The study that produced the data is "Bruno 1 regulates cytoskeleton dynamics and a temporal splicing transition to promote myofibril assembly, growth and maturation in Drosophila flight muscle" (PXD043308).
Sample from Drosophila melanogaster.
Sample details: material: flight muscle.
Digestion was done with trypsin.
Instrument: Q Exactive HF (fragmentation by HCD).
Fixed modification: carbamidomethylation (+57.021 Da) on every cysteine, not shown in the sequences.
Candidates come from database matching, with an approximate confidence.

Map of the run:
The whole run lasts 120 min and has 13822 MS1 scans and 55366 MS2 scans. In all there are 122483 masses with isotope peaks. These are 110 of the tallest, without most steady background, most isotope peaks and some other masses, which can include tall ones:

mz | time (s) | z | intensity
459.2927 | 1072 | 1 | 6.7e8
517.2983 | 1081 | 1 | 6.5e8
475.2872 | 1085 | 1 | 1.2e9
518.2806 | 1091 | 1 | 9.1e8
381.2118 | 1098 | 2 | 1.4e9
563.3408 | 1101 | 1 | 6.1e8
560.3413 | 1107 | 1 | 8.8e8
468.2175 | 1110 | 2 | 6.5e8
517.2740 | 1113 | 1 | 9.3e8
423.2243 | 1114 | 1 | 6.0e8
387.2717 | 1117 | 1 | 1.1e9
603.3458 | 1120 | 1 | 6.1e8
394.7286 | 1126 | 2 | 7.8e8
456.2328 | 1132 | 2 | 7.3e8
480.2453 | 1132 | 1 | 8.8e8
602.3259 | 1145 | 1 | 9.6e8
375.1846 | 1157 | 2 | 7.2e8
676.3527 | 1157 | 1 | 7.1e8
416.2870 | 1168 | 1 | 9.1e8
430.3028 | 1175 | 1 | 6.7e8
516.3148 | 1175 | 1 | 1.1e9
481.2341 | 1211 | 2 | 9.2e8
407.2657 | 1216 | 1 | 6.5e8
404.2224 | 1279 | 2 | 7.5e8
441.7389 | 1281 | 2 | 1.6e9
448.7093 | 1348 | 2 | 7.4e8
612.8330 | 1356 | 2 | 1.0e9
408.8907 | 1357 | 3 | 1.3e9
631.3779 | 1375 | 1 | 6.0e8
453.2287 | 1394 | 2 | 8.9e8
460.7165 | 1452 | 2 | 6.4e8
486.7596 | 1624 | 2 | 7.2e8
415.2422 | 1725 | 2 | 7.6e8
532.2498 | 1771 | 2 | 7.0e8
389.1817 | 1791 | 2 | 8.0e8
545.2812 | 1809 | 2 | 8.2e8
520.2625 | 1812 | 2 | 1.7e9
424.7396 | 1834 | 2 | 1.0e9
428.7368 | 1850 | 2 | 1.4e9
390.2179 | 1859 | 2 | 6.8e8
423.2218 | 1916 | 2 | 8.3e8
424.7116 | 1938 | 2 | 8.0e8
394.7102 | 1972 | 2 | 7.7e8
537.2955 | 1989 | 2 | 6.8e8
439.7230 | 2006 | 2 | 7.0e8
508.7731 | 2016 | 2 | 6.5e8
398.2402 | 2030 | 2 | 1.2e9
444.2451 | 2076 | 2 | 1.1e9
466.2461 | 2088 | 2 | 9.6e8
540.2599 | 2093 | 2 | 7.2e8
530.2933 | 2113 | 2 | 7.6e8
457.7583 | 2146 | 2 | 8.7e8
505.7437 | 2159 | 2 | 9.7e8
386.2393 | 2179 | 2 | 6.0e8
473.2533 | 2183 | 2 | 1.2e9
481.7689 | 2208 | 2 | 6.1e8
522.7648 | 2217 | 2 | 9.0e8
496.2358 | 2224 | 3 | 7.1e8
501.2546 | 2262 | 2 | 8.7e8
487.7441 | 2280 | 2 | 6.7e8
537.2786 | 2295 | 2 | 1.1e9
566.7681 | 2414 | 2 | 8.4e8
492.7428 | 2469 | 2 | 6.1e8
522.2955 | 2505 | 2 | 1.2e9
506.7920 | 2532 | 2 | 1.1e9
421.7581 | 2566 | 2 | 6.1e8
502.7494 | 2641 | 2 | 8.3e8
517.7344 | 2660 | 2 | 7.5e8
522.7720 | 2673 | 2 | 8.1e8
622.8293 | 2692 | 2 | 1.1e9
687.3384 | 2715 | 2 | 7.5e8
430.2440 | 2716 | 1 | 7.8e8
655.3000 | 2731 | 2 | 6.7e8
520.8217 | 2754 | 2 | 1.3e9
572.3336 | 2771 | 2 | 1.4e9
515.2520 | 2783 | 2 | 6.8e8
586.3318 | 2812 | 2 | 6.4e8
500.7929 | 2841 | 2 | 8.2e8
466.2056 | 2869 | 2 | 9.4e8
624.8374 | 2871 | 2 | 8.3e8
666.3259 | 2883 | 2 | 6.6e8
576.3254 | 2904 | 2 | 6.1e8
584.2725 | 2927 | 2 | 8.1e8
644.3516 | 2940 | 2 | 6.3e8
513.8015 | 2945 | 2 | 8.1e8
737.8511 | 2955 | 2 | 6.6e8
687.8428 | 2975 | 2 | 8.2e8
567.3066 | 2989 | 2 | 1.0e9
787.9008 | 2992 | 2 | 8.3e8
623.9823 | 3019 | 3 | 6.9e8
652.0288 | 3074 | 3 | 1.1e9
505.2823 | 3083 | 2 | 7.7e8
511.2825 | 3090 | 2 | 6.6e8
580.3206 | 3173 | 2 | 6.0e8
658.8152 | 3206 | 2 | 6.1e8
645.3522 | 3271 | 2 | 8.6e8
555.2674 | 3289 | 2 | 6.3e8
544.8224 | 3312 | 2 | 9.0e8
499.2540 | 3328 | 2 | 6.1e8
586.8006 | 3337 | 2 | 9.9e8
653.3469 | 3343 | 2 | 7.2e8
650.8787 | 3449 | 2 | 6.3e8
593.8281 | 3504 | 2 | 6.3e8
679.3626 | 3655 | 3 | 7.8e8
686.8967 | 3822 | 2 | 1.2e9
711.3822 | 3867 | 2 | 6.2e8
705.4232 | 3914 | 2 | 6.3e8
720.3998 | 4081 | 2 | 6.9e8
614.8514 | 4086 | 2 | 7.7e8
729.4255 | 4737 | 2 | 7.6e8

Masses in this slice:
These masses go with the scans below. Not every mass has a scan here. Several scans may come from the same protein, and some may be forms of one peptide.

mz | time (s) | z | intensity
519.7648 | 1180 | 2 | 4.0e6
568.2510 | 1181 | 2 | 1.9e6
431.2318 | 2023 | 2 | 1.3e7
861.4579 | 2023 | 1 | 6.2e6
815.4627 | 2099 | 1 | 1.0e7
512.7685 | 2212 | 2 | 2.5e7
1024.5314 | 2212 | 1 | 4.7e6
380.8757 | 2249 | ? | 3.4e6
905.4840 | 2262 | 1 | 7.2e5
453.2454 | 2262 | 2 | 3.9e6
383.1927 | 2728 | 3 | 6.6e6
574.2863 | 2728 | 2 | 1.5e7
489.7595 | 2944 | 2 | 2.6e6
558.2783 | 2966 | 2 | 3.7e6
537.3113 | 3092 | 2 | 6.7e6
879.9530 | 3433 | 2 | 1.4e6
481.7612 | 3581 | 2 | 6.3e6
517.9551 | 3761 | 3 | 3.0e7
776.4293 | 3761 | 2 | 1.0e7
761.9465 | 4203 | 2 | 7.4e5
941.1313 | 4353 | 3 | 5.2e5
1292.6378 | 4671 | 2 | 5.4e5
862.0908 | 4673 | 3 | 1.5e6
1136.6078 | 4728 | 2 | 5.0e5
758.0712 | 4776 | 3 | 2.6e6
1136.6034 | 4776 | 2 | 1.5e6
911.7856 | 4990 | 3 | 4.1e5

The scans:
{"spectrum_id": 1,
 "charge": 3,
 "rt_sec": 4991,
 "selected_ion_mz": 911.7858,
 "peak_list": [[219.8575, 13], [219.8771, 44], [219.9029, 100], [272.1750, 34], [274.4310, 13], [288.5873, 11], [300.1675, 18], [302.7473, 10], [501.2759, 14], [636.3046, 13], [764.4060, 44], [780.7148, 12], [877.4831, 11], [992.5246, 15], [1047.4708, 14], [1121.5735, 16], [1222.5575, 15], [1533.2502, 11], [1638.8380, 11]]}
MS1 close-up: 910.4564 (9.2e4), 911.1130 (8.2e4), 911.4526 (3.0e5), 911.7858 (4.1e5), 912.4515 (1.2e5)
Leading candidate: LWWDNLHQLEQFEDLSNIQRF via the M+2 peak (very likely, 85%)
Assignments:
272.1750  a2
300.1675  b2
764.4060  y6
877.4831  y7
992.5246  y8
1121.5735  y9
1638.8380  y13

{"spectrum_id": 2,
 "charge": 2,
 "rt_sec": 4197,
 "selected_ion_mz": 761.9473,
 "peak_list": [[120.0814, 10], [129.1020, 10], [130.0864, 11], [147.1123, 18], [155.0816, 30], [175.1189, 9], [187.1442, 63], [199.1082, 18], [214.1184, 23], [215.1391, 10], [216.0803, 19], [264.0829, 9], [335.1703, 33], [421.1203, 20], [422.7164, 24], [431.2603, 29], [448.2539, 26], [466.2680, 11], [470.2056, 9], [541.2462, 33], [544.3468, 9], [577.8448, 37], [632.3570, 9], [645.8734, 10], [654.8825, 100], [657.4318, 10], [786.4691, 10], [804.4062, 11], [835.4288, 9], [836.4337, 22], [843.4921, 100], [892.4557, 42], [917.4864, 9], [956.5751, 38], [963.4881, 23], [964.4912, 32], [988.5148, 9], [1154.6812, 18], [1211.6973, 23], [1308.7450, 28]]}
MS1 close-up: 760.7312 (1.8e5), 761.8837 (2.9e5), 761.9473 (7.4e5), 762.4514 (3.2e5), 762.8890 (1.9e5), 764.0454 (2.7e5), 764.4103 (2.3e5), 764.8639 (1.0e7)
Leading candidate: TLPGPTIGELIANVK (near certain, 99%)
Assignments:
129.1020  y1-H2O
130.0864  y1-NH3
147.1123  y1
155.0816  int PG
187.1442  a2
199.1082  int PT
214.1184  int NV
215.1391  b2
431.2603  y4
448.2539  b5-H2O
466.2680  b5
544.3468  y5
577.8448  y11^2+
645.8734  y13-H2O^2+
654.8825  y13^2+
657.4318  y6
786.4691  y7
843.4921  y8
956.5751  y9
1154.6812  y11
1211.6973  y12
1308.7450  y13

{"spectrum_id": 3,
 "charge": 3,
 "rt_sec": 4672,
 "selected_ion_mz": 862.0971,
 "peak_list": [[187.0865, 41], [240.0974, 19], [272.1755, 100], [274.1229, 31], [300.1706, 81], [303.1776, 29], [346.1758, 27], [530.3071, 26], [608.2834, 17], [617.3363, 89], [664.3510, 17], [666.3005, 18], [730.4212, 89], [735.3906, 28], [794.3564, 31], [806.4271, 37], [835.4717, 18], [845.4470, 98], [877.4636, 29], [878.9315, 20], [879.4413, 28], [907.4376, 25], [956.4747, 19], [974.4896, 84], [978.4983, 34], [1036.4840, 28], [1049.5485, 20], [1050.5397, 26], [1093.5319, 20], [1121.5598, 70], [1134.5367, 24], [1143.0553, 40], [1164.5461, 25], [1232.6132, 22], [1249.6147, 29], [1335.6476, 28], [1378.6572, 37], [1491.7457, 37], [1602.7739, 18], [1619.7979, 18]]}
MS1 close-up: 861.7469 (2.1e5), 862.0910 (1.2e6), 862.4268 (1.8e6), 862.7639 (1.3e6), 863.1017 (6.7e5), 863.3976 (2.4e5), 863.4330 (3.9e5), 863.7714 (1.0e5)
Leading candidate: LWWDNLHQLEQFEDLSNIQR (very likely, 90%)
Assignments:
272.1755  a2
300.1706  b2
303.1776  y2
530.3071  y4
617.3363  y5
730.4212  y6
845.4470  y7
878.9315  y14^2+
956.4747  y8-H2O
974.4896  y8
1093.5319  b8
1121.5598  y9
1134.5367  y18-NH3^2+
1143.0553  y18^2+
1249.6147  y10
1335.6476  b10
1378.6572  y11
1491.7457  y12
1602.7739  y13-NH3
1619.7979  y13

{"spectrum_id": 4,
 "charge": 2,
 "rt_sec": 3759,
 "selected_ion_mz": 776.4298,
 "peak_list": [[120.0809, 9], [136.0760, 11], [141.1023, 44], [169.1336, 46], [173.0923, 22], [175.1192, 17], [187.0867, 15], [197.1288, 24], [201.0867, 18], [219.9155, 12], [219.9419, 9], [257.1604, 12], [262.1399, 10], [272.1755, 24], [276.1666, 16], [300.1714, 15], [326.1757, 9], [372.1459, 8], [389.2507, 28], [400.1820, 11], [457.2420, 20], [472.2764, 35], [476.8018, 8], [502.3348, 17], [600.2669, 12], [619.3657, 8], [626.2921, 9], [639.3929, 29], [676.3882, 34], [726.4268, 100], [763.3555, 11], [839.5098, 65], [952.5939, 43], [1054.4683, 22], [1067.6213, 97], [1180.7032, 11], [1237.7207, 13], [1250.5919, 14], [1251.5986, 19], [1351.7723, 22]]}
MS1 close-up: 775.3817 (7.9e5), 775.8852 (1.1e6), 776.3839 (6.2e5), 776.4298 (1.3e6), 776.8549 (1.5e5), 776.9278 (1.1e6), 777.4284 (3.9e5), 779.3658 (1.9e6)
Leading candidate: AEGGGIDLISHIITR (near certain, 99%)
Assignments:
173.0923  a2
175.1192  y1
201.0867  b2
276.1666  y2
389.2507  y3
476.8018  y8^2+
502.3348  y4
600.2669  b7
619.3657  y11^2+
639.3929  y5
676.3882  y13^2+
726.4268  y6
839.5098  y7
952.5939  y8
1067.6213  y9
1180.7032  y10
1237.7207  y11
1351.7723  y13

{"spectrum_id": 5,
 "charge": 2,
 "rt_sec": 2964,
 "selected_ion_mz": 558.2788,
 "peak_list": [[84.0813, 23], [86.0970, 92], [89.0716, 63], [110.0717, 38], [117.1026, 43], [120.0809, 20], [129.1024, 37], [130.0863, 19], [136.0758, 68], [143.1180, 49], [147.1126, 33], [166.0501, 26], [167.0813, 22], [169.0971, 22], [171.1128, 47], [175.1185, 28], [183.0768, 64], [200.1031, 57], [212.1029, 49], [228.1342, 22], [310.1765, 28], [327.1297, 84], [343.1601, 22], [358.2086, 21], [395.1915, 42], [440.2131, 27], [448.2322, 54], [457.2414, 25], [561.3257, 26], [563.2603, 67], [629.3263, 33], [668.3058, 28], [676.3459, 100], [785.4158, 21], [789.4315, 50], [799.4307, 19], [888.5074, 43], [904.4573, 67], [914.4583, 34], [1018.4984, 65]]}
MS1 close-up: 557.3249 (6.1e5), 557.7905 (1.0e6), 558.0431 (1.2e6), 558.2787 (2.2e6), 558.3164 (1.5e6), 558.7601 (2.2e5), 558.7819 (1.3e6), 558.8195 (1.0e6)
Leading candidate: PNDLIDCIR (near certain, 99%)
Assignments:
86.0970  immonium L/I
175.1185  y1
212.1029  b2
327.1297  b3
343.1601  int NDL
440.2131  b4
448.2322  y3
563.2603  y4
676.3459  y5
789.4315  y6
904.4573  y7
1018.4984  y8

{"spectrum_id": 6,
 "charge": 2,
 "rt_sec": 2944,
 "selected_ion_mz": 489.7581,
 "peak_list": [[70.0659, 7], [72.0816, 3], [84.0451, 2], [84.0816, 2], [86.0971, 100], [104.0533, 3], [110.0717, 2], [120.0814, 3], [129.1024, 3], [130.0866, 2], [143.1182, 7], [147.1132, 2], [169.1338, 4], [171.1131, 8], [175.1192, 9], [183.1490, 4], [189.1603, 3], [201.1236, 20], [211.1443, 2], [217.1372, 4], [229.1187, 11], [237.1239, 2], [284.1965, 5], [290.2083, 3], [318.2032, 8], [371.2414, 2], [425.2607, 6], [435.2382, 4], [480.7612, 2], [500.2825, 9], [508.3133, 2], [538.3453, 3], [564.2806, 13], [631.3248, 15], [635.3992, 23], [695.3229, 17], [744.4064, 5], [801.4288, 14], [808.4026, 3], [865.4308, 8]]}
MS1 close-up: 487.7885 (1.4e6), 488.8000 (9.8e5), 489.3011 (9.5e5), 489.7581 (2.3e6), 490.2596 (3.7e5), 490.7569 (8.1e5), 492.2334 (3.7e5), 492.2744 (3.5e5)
Leading candidate: LGLMEM[Oxidation]IR (near certain, 99%)
Assignments:
84.0451  immonium E-H2O
86.0971  immonium L/I
104.0533  immonium M
143.1182  a2
171.1131  b2
175.1192  y1
284.1965  b3
371.2414  y3-CH4SO
435.2382  y3
500.2825  y4-CH4SO
564.2806  y4
631.3248  y5-CH4SO
695.3229  y5
744.4064  y6-CH4SO
801.4288  y7-CH4SO
808.4026  y6
865.4308  y7

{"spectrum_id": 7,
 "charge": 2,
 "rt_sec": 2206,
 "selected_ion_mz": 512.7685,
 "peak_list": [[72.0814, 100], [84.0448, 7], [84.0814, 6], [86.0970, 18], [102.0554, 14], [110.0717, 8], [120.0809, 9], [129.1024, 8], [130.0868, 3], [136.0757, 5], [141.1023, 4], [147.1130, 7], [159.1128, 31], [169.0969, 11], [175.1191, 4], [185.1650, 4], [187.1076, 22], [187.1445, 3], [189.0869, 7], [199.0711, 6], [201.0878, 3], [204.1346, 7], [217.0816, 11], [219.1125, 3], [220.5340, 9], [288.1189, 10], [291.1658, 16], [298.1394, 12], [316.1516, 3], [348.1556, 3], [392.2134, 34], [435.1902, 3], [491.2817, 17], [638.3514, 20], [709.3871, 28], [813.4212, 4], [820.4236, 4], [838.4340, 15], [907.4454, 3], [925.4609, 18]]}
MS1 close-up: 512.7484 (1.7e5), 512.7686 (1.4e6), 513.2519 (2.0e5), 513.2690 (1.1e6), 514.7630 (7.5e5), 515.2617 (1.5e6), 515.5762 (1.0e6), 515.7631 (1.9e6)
Leading candidate: VSEAFVTSGK (near certain, 99%)
Assignments:
72.0814  immonium V
84.0448  immonium E-H2O
84.0814  immonium K-NH3
102.0554  immonium E
120.0809  immonium F
129.1024  y1-H2O
130.0868  y1-NH3
147.1130  y1
159.1128  a2
169.0969  b2-H2O
187.1076  b2
189.0869  int TS
199.0711  int SE-H2O
201.0878  int EA
204.1346  y2
217.0816  int SE
219.1125  int AF
288.1189  int SEA
291.1658  y3
298.1394  b3-H2O
316.1516  b3
348.1556  int EAF
392.2134  y4
435.1902  int SEAF
491.2817  y5
638.3514  y6
709.3871  y7
820.4236  y8-H2O
838.4340  y8
907.4454  y9-H2O
925.4609  y9

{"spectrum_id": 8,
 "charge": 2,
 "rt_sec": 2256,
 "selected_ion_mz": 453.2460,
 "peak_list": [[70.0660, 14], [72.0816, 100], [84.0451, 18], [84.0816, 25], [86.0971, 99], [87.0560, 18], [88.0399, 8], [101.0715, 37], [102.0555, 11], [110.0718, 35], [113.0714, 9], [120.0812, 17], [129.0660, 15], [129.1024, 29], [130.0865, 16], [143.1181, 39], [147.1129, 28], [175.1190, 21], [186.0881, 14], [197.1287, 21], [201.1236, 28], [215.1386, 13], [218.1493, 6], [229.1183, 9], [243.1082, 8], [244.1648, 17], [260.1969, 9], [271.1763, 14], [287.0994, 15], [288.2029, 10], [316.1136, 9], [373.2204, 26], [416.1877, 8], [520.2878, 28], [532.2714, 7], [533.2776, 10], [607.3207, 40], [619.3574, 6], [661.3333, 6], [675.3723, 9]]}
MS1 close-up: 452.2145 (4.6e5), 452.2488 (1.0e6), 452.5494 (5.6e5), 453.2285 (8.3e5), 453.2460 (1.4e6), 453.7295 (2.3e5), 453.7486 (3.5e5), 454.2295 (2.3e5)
Leading candidate: GAGIGANFAK (near certain, 99%)
Assignments:
84.0816  immonium K-NH3
86.0971  immonium L/I
87.0560  immonium N
101.0715  a2
120.0812  immonium F
129.0660  b2
129.1024  y1-H2O
130.0865  y1-NH3
147.1129  y1
186.0881  b3
201.1236  y2-NH3
218.1493  y2
243.1082  int GAN
533.2776  y5-NH3
607.3207  y6

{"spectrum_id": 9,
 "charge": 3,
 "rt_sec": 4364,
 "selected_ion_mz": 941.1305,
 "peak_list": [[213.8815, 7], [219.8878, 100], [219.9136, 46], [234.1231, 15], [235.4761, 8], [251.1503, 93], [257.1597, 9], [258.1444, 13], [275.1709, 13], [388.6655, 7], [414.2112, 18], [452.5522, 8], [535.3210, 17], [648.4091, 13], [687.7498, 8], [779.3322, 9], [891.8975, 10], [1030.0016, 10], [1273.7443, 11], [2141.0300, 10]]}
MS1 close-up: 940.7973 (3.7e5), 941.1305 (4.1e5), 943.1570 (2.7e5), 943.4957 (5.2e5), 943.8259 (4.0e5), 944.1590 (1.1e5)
Leading candidate: IHYADTGDGVWGEHEIDYILFLQK via the M+2 peak (toss-up, 60%)
Assignments:
234.1231  b4-H2O^2+
251.1503  b2
257.1597  y2-H2O
258.1444  y2-NH3
275.1709  y2
414.2112  b3
535.3210  y4
648.4091  y5

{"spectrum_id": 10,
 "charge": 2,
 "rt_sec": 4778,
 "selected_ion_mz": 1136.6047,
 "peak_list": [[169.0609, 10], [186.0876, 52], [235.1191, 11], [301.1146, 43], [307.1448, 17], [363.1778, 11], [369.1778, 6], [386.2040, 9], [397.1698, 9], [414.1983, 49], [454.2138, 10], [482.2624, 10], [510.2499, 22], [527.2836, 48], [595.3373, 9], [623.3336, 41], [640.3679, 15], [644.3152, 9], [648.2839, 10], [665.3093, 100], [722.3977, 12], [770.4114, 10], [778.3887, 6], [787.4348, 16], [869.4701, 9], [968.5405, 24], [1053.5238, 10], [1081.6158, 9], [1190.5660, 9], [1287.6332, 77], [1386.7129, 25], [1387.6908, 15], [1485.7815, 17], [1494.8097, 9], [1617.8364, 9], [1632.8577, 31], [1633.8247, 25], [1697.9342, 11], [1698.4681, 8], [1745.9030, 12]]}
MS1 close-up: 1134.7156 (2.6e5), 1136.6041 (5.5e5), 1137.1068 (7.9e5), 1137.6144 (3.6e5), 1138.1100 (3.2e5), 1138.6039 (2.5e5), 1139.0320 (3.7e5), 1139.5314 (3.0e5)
Leading candidate: NADILIFVVPHQFIPNFCK (near certain, 99%)
Assignments:
169.0609  b2-NH3
186.0876  b2
235.1191  int PH
301.1146  b3
307.1448  y2
363.1778  int PHQ
386.2040  a4
397.1698  b4-NH3
414.1983  b4
454.2138  y3
510.2499  b5-NH3
527.2836  b5
623.3336  b6-NH3
640.3679  b6
644.3152  y10^2+
648.2839  y5-NH3
665.3093  y5
770.4114  b7-NH3
778.3887  y6
787.4348  b7
869.4701  b8-NH3
968.5405  b9-NH3
1053.5238  y8
1190.5660  y9
1287.6332  y10
1386.7129  y11
1485.7815  y12
1494.8097  b13
1632.8577  y13
1745.9030  y14

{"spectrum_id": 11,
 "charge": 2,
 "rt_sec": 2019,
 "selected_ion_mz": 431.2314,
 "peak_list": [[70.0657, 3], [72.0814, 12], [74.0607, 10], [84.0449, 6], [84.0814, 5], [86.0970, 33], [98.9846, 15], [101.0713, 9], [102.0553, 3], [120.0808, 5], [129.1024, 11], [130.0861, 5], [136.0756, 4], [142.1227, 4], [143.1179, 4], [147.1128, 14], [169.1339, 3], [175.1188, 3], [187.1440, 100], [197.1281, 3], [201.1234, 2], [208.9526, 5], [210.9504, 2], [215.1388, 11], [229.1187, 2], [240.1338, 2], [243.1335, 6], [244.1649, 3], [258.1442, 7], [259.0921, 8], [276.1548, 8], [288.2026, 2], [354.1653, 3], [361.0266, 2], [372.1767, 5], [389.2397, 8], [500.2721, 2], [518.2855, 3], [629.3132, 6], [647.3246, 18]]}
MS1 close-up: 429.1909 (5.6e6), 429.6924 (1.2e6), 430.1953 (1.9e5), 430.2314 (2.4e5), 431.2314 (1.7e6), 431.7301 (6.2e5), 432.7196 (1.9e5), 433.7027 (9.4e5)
Leading candidate: TIEELEK (near certain, 99%)
Assignments:
74.0607  a1
84.0449  immonium E-H2O
84.0814  immonium K-NH3
86.0970  immonium L/I
102.0553  immonium E
129.1024  y1-H2O
130.0861  y1-NH3
147.1128  y1
187.1440  a2
197.1281  b2-H2O
215.1388  b2
243.1335  int IE
258.1442  y2-H2O
259.0921  int EE
276.1548  y2
354.1653  int IEE-H2O
372.1767  int IEE
389.2397  y3
500.2721  y4-H2O
518.2855  y4
629.3132  y5-H2O
647.3246  y5

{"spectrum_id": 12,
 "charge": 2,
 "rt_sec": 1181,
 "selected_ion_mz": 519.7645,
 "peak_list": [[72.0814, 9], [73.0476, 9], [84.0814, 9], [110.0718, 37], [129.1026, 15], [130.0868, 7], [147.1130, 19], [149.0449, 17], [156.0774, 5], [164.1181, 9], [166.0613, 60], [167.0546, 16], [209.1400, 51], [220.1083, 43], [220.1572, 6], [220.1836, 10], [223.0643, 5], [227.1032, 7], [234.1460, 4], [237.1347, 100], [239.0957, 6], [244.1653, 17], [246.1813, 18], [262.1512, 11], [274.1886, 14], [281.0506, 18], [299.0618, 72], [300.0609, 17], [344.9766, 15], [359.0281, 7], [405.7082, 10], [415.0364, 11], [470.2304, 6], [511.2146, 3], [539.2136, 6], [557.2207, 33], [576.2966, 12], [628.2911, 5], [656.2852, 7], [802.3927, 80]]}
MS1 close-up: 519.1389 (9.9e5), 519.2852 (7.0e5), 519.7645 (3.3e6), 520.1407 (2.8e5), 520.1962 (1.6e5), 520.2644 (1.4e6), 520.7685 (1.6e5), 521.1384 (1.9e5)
Leading candidate: VHPETNDVK (near certain, 99%)
Assignments:
72.0814  immonium V
84.0814  immonium K-NH3
110.0718  immonium H
129.1026  y1-H2O
130.0868  y1-NH3
147.1130  y1
209.1400  a2
227.1032  int PE
237.1347  b2
246.1813  y2
470.2304  y8^2+
557.2207  int PETND
576.2966  y5
656.2852  int PETNDV
802.3927  y7

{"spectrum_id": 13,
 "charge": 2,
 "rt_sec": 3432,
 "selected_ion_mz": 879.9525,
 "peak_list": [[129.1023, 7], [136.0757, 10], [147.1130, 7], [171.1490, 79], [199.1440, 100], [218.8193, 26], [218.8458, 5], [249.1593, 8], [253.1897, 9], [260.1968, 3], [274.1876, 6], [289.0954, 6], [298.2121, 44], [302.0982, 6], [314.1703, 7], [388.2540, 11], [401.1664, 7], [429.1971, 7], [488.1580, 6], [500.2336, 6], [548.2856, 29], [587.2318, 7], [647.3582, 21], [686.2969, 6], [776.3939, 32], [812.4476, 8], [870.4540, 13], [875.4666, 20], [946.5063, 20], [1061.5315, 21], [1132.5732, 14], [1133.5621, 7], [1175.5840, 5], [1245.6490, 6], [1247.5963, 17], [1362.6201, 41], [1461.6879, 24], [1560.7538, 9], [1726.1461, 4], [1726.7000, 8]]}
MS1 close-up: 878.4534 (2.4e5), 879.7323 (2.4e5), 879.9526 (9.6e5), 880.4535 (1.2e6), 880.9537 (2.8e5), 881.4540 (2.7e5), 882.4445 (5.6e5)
Leading candidate: VVVVDDADAVEVCGALK (near certain, 99%)
Assignments:
129.1023  y1-H2O
147.1130  y1
171.1490  a2
199.1440  b2
260.1968  y2
289.0954  int CGA
298.2121  b3
302.0982  int DDA
314.1703  int VVD
388.2540  y4
401.1664  int VDDA
429.1971  int VVDD
548.2856  y5
647.3582  y6
776.3939  y7
875.4666  y8
946.5063  y9
1061.5315  y10
1132.5732  y11
1247.5963  y12
1362.6201  y13
1461.6879  y14
1560.7538  y15

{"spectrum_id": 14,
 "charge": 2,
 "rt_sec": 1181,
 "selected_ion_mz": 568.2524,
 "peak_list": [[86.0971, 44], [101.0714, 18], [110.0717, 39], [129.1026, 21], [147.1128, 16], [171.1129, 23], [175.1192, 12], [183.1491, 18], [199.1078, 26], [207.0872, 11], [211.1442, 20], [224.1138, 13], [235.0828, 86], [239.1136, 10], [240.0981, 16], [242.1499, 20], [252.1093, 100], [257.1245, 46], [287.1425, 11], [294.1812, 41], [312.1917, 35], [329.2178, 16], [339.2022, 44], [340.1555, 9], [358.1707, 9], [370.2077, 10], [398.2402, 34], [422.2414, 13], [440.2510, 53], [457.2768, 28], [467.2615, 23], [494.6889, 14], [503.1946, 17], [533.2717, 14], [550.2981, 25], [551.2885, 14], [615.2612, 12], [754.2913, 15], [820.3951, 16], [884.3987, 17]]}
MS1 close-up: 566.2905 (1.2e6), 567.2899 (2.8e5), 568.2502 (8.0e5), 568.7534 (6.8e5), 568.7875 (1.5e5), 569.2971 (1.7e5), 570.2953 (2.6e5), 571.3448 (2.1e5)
Leading candidate: NHPEHM[Oxidation]QNL (very likely, 90%)
Assignments:
86.0971  immonium L/I
101.0714  immonium Q
110.0717  immonium H
224.1138  a2
235.0828  b2-NH3
252.1093  b2
615.2612  b5
820.3951  y7-CH4SO
884.3987  y7

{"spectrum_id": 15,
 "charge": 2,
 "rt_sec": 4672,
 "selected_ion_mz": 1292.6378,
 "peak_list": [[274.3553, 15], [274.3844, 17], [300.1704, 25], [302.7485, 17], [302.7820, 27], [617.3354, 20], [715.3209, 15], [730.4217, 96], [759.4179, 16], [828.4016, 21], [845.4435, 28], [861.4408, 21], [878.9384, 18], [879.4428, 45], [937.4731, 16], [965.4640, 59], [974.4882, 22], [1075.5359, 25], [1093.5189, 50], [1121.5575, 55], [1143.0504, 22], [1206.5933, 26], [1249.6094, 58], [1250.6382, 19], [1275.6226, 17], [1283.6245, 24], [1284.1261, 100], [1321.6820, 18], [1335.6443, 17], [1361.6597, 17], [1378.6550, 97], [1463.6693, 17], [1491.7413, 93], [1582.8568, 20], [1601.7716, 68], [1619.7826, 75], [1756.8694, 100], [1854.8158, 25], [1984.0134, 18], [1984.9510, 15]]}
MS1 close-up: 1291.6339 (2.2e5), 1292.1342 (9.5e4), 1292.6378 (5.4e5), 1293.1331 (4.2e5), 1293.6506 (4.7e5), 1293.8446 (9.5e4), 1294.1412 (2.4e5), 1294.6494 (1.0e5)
The same neutral mass as scan 3, at another charge and at about the same time. Recurring here: that scan's y8, y9, y10, y11, y12, y13, y14^2+ and y18^2+.
Leading candidate: LWWDNLHQLEQFEDLSNIQR (near certain, 99%)
Assignments:
300.1704  b2
617.3354  y5
715.3209  b5
730.4217  y6
828.4016  b6
845.4435  y7
878.9384  y14^2+
965.4640  b7
974.4882  y8
1093.5189  b8
1121.5575  y9
1143.0504  y18^2+
1206.5933  b9
1249.6094  y10
1283.6245  p-H2O^2+
1284.1261  p-NH3^2+
1335.6443  b10
1378.6550  y11
1491.7413  y12
1601.7716  y13-H2O
1619.7826  y13
1756.8694  y14
1854.8158  b14
1984.0134  y16

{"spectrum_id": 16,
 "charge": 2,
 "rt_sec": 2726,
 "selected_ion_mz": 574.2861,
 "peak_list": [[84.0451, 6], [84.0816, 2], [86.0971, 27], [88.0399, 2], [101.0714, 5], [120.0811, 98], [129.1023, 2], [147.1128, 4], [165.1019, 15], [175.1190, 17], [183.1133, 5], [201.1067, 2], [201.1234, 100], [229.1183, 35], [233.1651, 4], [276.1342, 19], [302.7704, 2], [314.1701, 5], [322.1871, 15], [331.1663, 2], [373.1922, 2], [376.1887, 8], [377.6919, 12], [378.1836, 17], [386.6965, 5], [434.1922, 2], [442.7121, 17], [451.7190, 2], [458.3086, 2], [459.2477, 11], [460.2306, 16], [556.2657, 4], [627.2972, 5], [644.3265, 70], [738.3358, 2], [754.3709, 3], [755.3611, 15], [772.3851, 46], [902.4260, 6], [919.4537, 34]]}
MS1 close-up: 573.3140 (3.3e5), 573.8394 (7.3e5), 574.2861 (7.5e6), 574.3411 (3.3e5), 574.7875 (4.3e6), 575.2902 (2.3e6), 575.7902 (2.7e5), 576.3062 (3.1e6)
Leading candidate: DLFQANHFR (near certain, 99%)
Assignments:
84.0451  immonium Q-NH3
86.0971  immonium L/I
88.0399  a1
101.0714  immonium Q
120.0811  immonium F
175.1190  y1
201.1234  a2
229.1183  b2
276.1342  int FQ
322.1871  y2
376.1887  b3
378.1836  y6-NH3^2+
386.6965  y6^2+
451.7190  y7-NH3^2+
459.2477  y3
460.2306  y7^2+
556.2657  y4-NH3
627.2972  y5-NH3
644.3265  y5
755.3611  y6-NH3
772.3851  y6
902.4260  y7-NH3
919.4537  y7

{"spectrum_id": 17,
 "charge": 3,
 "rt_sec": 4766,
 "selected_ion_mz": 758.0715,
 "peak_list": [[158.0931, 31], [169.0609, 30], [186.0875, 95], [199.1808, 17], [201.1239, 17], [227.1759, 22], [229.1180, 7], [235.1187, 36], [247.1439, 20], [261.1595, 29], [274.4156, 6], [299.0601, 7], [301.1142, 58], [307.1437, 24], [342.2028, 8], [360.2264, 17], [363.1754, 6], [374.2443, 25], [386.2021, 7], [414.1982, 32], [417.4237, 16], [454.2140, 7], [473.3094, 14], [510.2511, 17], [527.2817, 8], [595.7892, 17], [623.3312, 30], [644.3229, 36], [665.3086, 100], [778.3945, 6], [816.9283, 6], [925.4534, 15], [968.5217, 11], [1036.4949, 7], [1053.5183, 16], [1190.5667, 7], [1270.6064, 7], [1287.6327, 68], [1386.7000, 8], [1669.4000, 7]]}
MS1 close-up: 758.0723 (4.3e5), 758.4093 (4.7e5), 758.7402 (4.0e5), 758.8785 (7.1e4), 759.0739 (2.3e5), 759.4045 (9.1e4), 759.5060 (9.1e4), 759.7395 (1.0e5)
Same neutral mass as scan 10, at another charge and at about the same time. Shared peaks include that scan's y3, y5, y6, y8, y9, y10, y10^2+ and y11.
Leading candidate: NADILIFVVPHQFIPNFCK (near certain, 99%)
Assignments:
158.0931  a2
169.0609  b2-NH3
186.0875  b2
199.1808  int IL-CO
201.1239  int DI-CO
227.1759  int IL
229.1180  int DI
235.1187  int PH
247.1439  int FV
261.1595  int IF
301.1142  b3
307.1437  y2
342.2028  int DIL
360.2264  int IFV
363.1754  int PHQ
374.2443  int LIF
386.2021  a4
414.1982  b4
454.2140  y3
473.3094  int LIFV
510.2511  b5-NH3
527.2817  b5
595.7892  y9^2+
623.3312  int PHQFI
644.3229  y10^2+
665.3086  y5
778.3945  y6
816.9283  y13^2+
925.4534  y7
1036.4949  y8-NH3
1053.5183  y8
1190.5667  y9
1270.6064  y10-NH3
1287.6327  y10
1386.7000  y11

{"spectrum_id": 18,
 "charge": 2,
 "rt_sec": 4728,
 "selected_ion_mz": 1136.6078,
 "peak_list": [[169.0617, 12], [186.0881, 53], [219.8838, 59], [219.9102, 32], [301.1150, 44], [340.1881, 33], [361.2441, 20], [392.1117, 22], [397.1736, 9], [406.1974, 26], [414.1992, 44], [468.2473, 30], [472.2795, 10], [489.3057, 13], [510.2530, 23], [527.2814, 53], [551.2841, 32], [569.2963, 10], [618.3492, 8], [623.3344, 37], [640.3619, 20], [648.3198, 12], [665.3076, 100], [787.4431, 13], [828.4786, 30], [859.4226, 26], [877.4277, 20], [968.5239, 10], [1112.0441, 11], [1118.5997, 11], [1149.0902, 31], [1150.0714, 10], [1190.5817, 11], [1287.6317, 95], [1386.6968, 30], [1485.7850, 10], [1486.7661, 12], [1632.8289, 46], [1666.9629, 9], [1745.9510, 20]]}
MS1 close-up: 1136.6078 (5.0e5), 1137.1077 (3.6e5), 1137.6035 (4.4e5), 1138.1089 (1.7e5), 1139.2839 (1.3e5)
Same precursor as scan 10. Recurring here: scan 10's b6, b7, y5, y9, y10, y11, y12 and y13.
Leading candidate: NADILIFVVPHQFIPNFCK (near certain, 99%)
Assignments:
169.0617  b2-NH3
186.0881  b2
301.1150  b3
397.1736  b4-NH3
414.1992  b4
510.2530  b5-NH3
527.2814  b5
623.3344  b6-NH3
640.3619  b6
665.3076  y5
787.4431  b7
1190.5817  y9
1287.6317  y10
1386.6968  y11
1485.7850  y12
1632.8289  y13
1745.9510  y14

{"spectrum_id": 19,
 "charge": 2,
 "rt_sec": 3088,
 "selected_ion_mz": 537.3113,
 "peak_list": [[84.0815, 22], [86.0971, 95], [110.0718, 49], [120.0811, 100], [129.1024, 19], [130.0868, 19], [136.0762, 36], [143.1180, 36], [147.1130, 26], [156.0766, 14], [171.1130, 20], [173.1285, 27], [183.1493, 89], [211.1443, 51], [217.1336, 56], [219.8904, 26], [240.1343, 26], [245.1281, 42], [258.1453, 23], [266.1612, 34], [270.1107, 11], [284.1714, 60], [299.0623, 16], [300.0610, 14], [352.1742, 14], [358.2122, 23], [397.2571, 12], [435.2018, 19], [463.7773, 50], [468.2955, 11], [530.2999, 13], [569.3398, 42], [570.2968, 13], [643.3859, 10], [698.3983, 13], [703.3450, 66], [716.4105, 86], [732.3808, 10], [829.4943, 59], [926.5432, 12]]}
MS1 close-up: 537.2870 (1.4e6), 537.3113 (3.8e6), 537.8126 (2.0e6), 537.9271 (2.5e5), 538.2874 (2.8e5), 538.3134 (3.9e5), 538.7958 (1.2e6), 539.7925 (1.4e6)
Leading candidate: FPLFTAIHK (near certain, 99%)
Assignments:
84.0815  immonium K-NH3
86.0971  immonium L/I
110.0718  immonium H
120.0811  immonium F
129.1024  y1-H2O
130.0868  y1-NH3
147.1130  y1
183.1493  int PL-CO
211.1443  int PL
217.1336  a2
245.1281  b2
266.1612  y2-H2O
284.1714  y2
358.2122  b3
397.2571  y3
463.7773  y8^2+
468.2955  y4
530.2999  int PLFTA
569.3398  y5
643.3859  int PLFTAI
698.3983  y6-H2O
716.4105  y6
829.4943  y7
926.5432  y8

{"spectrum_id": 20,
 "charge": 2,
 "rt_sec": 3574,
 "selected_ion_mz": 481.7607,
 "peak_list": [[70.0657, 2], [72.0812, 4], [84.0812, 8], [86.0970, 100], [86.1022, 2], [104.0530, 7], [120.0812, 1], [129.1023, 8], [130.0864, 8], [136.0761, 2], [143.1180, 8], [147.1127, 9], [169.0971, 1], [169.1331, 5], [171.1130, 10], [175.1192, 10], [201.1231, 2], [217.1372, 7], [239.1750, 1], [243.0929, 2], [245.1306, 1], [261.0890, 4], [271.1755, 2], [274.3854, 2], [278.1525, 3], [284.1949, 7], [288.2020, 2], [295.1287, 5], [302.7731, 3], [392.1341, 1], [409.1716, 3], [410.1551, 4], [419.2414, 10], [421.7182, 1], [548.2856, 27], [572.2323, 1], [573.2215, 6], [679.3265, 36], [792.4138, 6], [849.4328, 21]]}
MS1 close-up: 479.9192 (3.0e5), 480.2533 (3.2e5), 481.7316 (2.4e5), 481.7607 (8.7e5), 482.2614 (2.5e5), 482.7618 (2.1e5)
Relative to scan 6, this peptide measures about 15.99 Da lighter. The peaks in common include that scan's b2, b3 and y1. Shifted by that mass: scan 6's y3 to 419.2414, y4 to 548.2856, y5 to 679.3265, y6 to 792.4138, y7 to 849.4328.
Leading candidate: LGLMEMIR (near certain, 99%)
Assignments:
86.0970  immonium L/I
104.0530  immonium M
143.1180  a2
171.1130  b2
175.1192  y1
217.1372  int LM-CO
245.1306  int LM
261.0890  int ME
271.1755  y2-NH3
284.1949  b3
288.2020  y2
392.1341  int MEM
419.2414  y3
548.2856  y4
679.3265  y5
792.4138  y6
849.4328  y7

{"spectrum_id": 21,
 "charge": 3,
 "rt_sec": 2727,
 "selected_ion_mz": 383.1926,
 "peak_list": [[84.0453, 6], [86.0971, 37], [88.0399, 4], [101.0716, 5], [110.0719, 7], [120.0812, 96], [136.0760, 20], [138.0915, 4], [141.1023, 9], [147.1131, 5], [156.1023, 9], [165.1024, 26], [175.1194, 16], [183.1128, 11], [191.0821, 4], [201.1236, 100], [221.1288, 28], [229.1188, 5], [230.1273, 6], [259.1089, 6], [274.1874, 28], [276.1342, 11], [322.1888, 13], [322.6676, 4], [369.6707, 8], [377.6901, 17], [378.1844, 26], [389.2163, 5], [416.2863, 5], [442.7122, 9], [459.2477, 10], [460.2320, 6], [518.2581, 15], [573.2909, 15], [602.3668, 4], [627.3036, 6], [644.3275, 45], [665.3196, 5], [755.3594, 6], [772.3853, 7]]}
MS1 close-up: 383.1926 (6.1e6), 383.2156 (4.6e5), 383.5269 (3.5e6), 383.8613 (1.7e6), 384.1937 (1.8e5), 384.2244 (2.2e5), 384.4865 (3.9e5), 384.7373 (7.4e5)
The same neutral mass as scan 16, at another charge and at about the same time. Recurring here: that scan's b2, y1, y2, y3, y5, y6 and y7^2+.
Leading candidate: DLFQANHFR (near certain, 99%)
Assignments:
84.0453  immonium Q-NH3
86.0971  immonium L/I
88.0399  a1
101.0716  immonium Q
110.0719  immonium H
120.0812  immonium F
175.1194  y1
201.1236  a2
229.1188  b2
230.1273  y3^2+
276.1342  int FQ
322.1888  y2
322.6676  y5^2+
378.1844  y6-NH3^2+
389.2163  int LFQ
459.2477  y3
460.2320  y7^2+
573.2909  y4
627.3036  y5-NH3
644.3275  y5
755.3594  y6-NH3
772.3853  y6

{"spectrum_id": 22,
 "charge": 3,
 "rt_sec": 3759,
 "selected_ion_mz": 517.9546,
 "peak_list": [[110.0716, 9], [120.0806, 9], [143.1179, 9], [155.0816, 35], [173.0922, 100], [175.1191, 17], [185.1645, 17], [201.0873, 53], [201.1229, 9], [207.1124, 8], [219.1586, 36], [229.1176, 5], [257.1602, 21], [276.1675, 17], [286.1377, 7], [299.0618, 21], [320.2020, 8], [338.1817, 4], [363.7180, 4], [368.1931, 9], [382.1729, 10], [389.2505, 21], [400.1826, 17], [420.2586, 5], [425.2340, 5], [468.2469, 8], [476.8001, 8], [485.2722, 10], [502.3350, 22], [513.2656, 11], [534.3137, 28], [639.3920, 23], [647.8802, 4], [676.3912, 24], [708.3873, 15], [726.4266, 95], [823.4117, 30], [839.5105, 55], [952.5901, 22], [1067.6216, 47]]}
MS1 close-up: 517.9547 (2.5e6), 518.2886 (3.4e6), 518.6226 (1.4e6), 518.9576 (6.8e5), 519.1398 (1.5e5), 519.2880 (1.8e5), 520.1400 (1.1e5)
Same neutral mass as scan 4, at another charge and at about the same time. Recurring here: that scan's y4, y5, y6, y7, y8, y8^2+, y9 and y13^2+.
Leading candidate: AEGGGIDLISHIITR (near certain, 99%)
Assignments:
110.0716  immonium H
173.0922  a2
175.1191  y1
201.0873  b2
201.1229  int IS
229.1176  int ID
276.1675  y2
286.1377  int GID
320.2020  y5^2+
338.1817  int ISH
363.7180  y6^2+
389.2505  y3
420.2586  y7^2+
476.8001  y8^2+
502.3350  y4
534.3137  y9^2+
639.3920  y5
647.8802  y12^2+
676.3912  y13^2+
726.4266  y6
839.5105  y7
952.5901  y8
1067.6216  y9

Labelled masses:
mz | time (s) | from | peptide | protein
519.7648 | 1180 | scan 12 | VHPETNDVK | isopentenyl-diphosphate Delta-isomerase (B5RIJ6)
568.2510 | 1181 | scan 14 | NHPEHM[Oxidation]QNL | a variant or close relative of Gpdh1
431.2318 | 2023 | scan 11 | TIEELEK | Gpdh1
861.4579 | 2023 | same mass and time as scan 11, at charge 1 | TIEELEK | Gpdh1
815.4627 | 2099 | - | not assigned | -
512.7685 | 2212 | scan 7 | VSEAFVTSGK | Gpdh1
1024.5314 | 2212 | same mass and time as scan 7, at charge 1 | VSEAFVTSGK | Gpdh1
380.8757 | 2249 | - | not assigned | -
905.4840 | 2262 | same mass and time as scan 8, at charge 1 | GAGIGANFAK | RpL13
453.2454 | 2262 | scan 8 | GAGIGANFAK | RpL13
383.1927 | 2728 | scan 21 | DLFQANHFR | Gpdh1
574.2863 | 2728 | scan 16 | DLFQANHFR | Gpdh1
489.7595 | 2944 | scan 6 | LGLMEM[Oxidation]IR | Gpdh1
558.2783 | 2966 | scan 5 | PNDLIDCIR | Gpdh1
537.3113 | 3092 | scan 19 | FPLFTAIHK | Gpdh1
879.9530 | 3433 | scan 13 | VVVVDDADAVEVCGALK | Gpdh1
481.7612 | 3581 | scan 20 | LGLMEMIR | Gpdh1
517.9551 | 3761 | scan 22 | AEGGGIDLISHIITR | Gpdh1
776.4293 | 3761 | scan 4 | AEGGGIDLISHIITR | Gpdh1
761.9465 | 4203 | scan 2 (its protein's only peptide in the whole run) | TLPGPTIGELIANVK | Cyp4s3 (rests on one peptide)
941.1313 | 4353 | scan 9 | IHYADTGDGVWGEHEIDYILFLQK via the M+2 peak (uncertain) | isopentenyl-diphosphate Delta-isomerase (B5RIJ6), if the peptide is right
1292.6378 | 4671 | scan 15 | LWWDNLHQLEQFEDLSNIQR | isopentenyl-diphosphate Delta-isomerase (B5RIJ6)
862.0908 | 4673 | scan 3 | LWWDNLHQLEQFEDLSNIQR | isopentenyl-diphosphate Delta-isomerase (B5RIJ6)
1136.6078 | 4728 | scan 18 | NADILIFVVPHQFIPNFCK | Gpdh1
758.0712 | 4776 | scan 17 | NADILIFVVPHQFIPNFCK | Gpdh1
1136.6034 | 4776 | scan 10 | NADILIFVVPHQFIPNFCK | Gpdh1
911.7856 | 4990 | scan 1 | LWWDNLHQLEQFEDLSNIQRF via the M+2 peak | isopentenyl-diphosphate Delta-isomerase (B5RIJ6)

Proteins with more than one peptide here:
- Scans 1, 3, 12 and 15: 3 peptides of isopentenyl-diphosphate Delta-isomerase (CG5919-RA, B5RIJ6). These scans cover residues 98-106 and 262-282 of its 282 residues. Scan 9 may belong here too.
- Scans 4, 5, 6, 7, 10, 11, 13, 14, 16, 17, 18, 19, 20, 21 and 22: 10 peptides of Glycerol-3-phosphate dehydrogenase [NAD(+)], cytoplasmic (Gpdh1, P13706) or of its close relatives.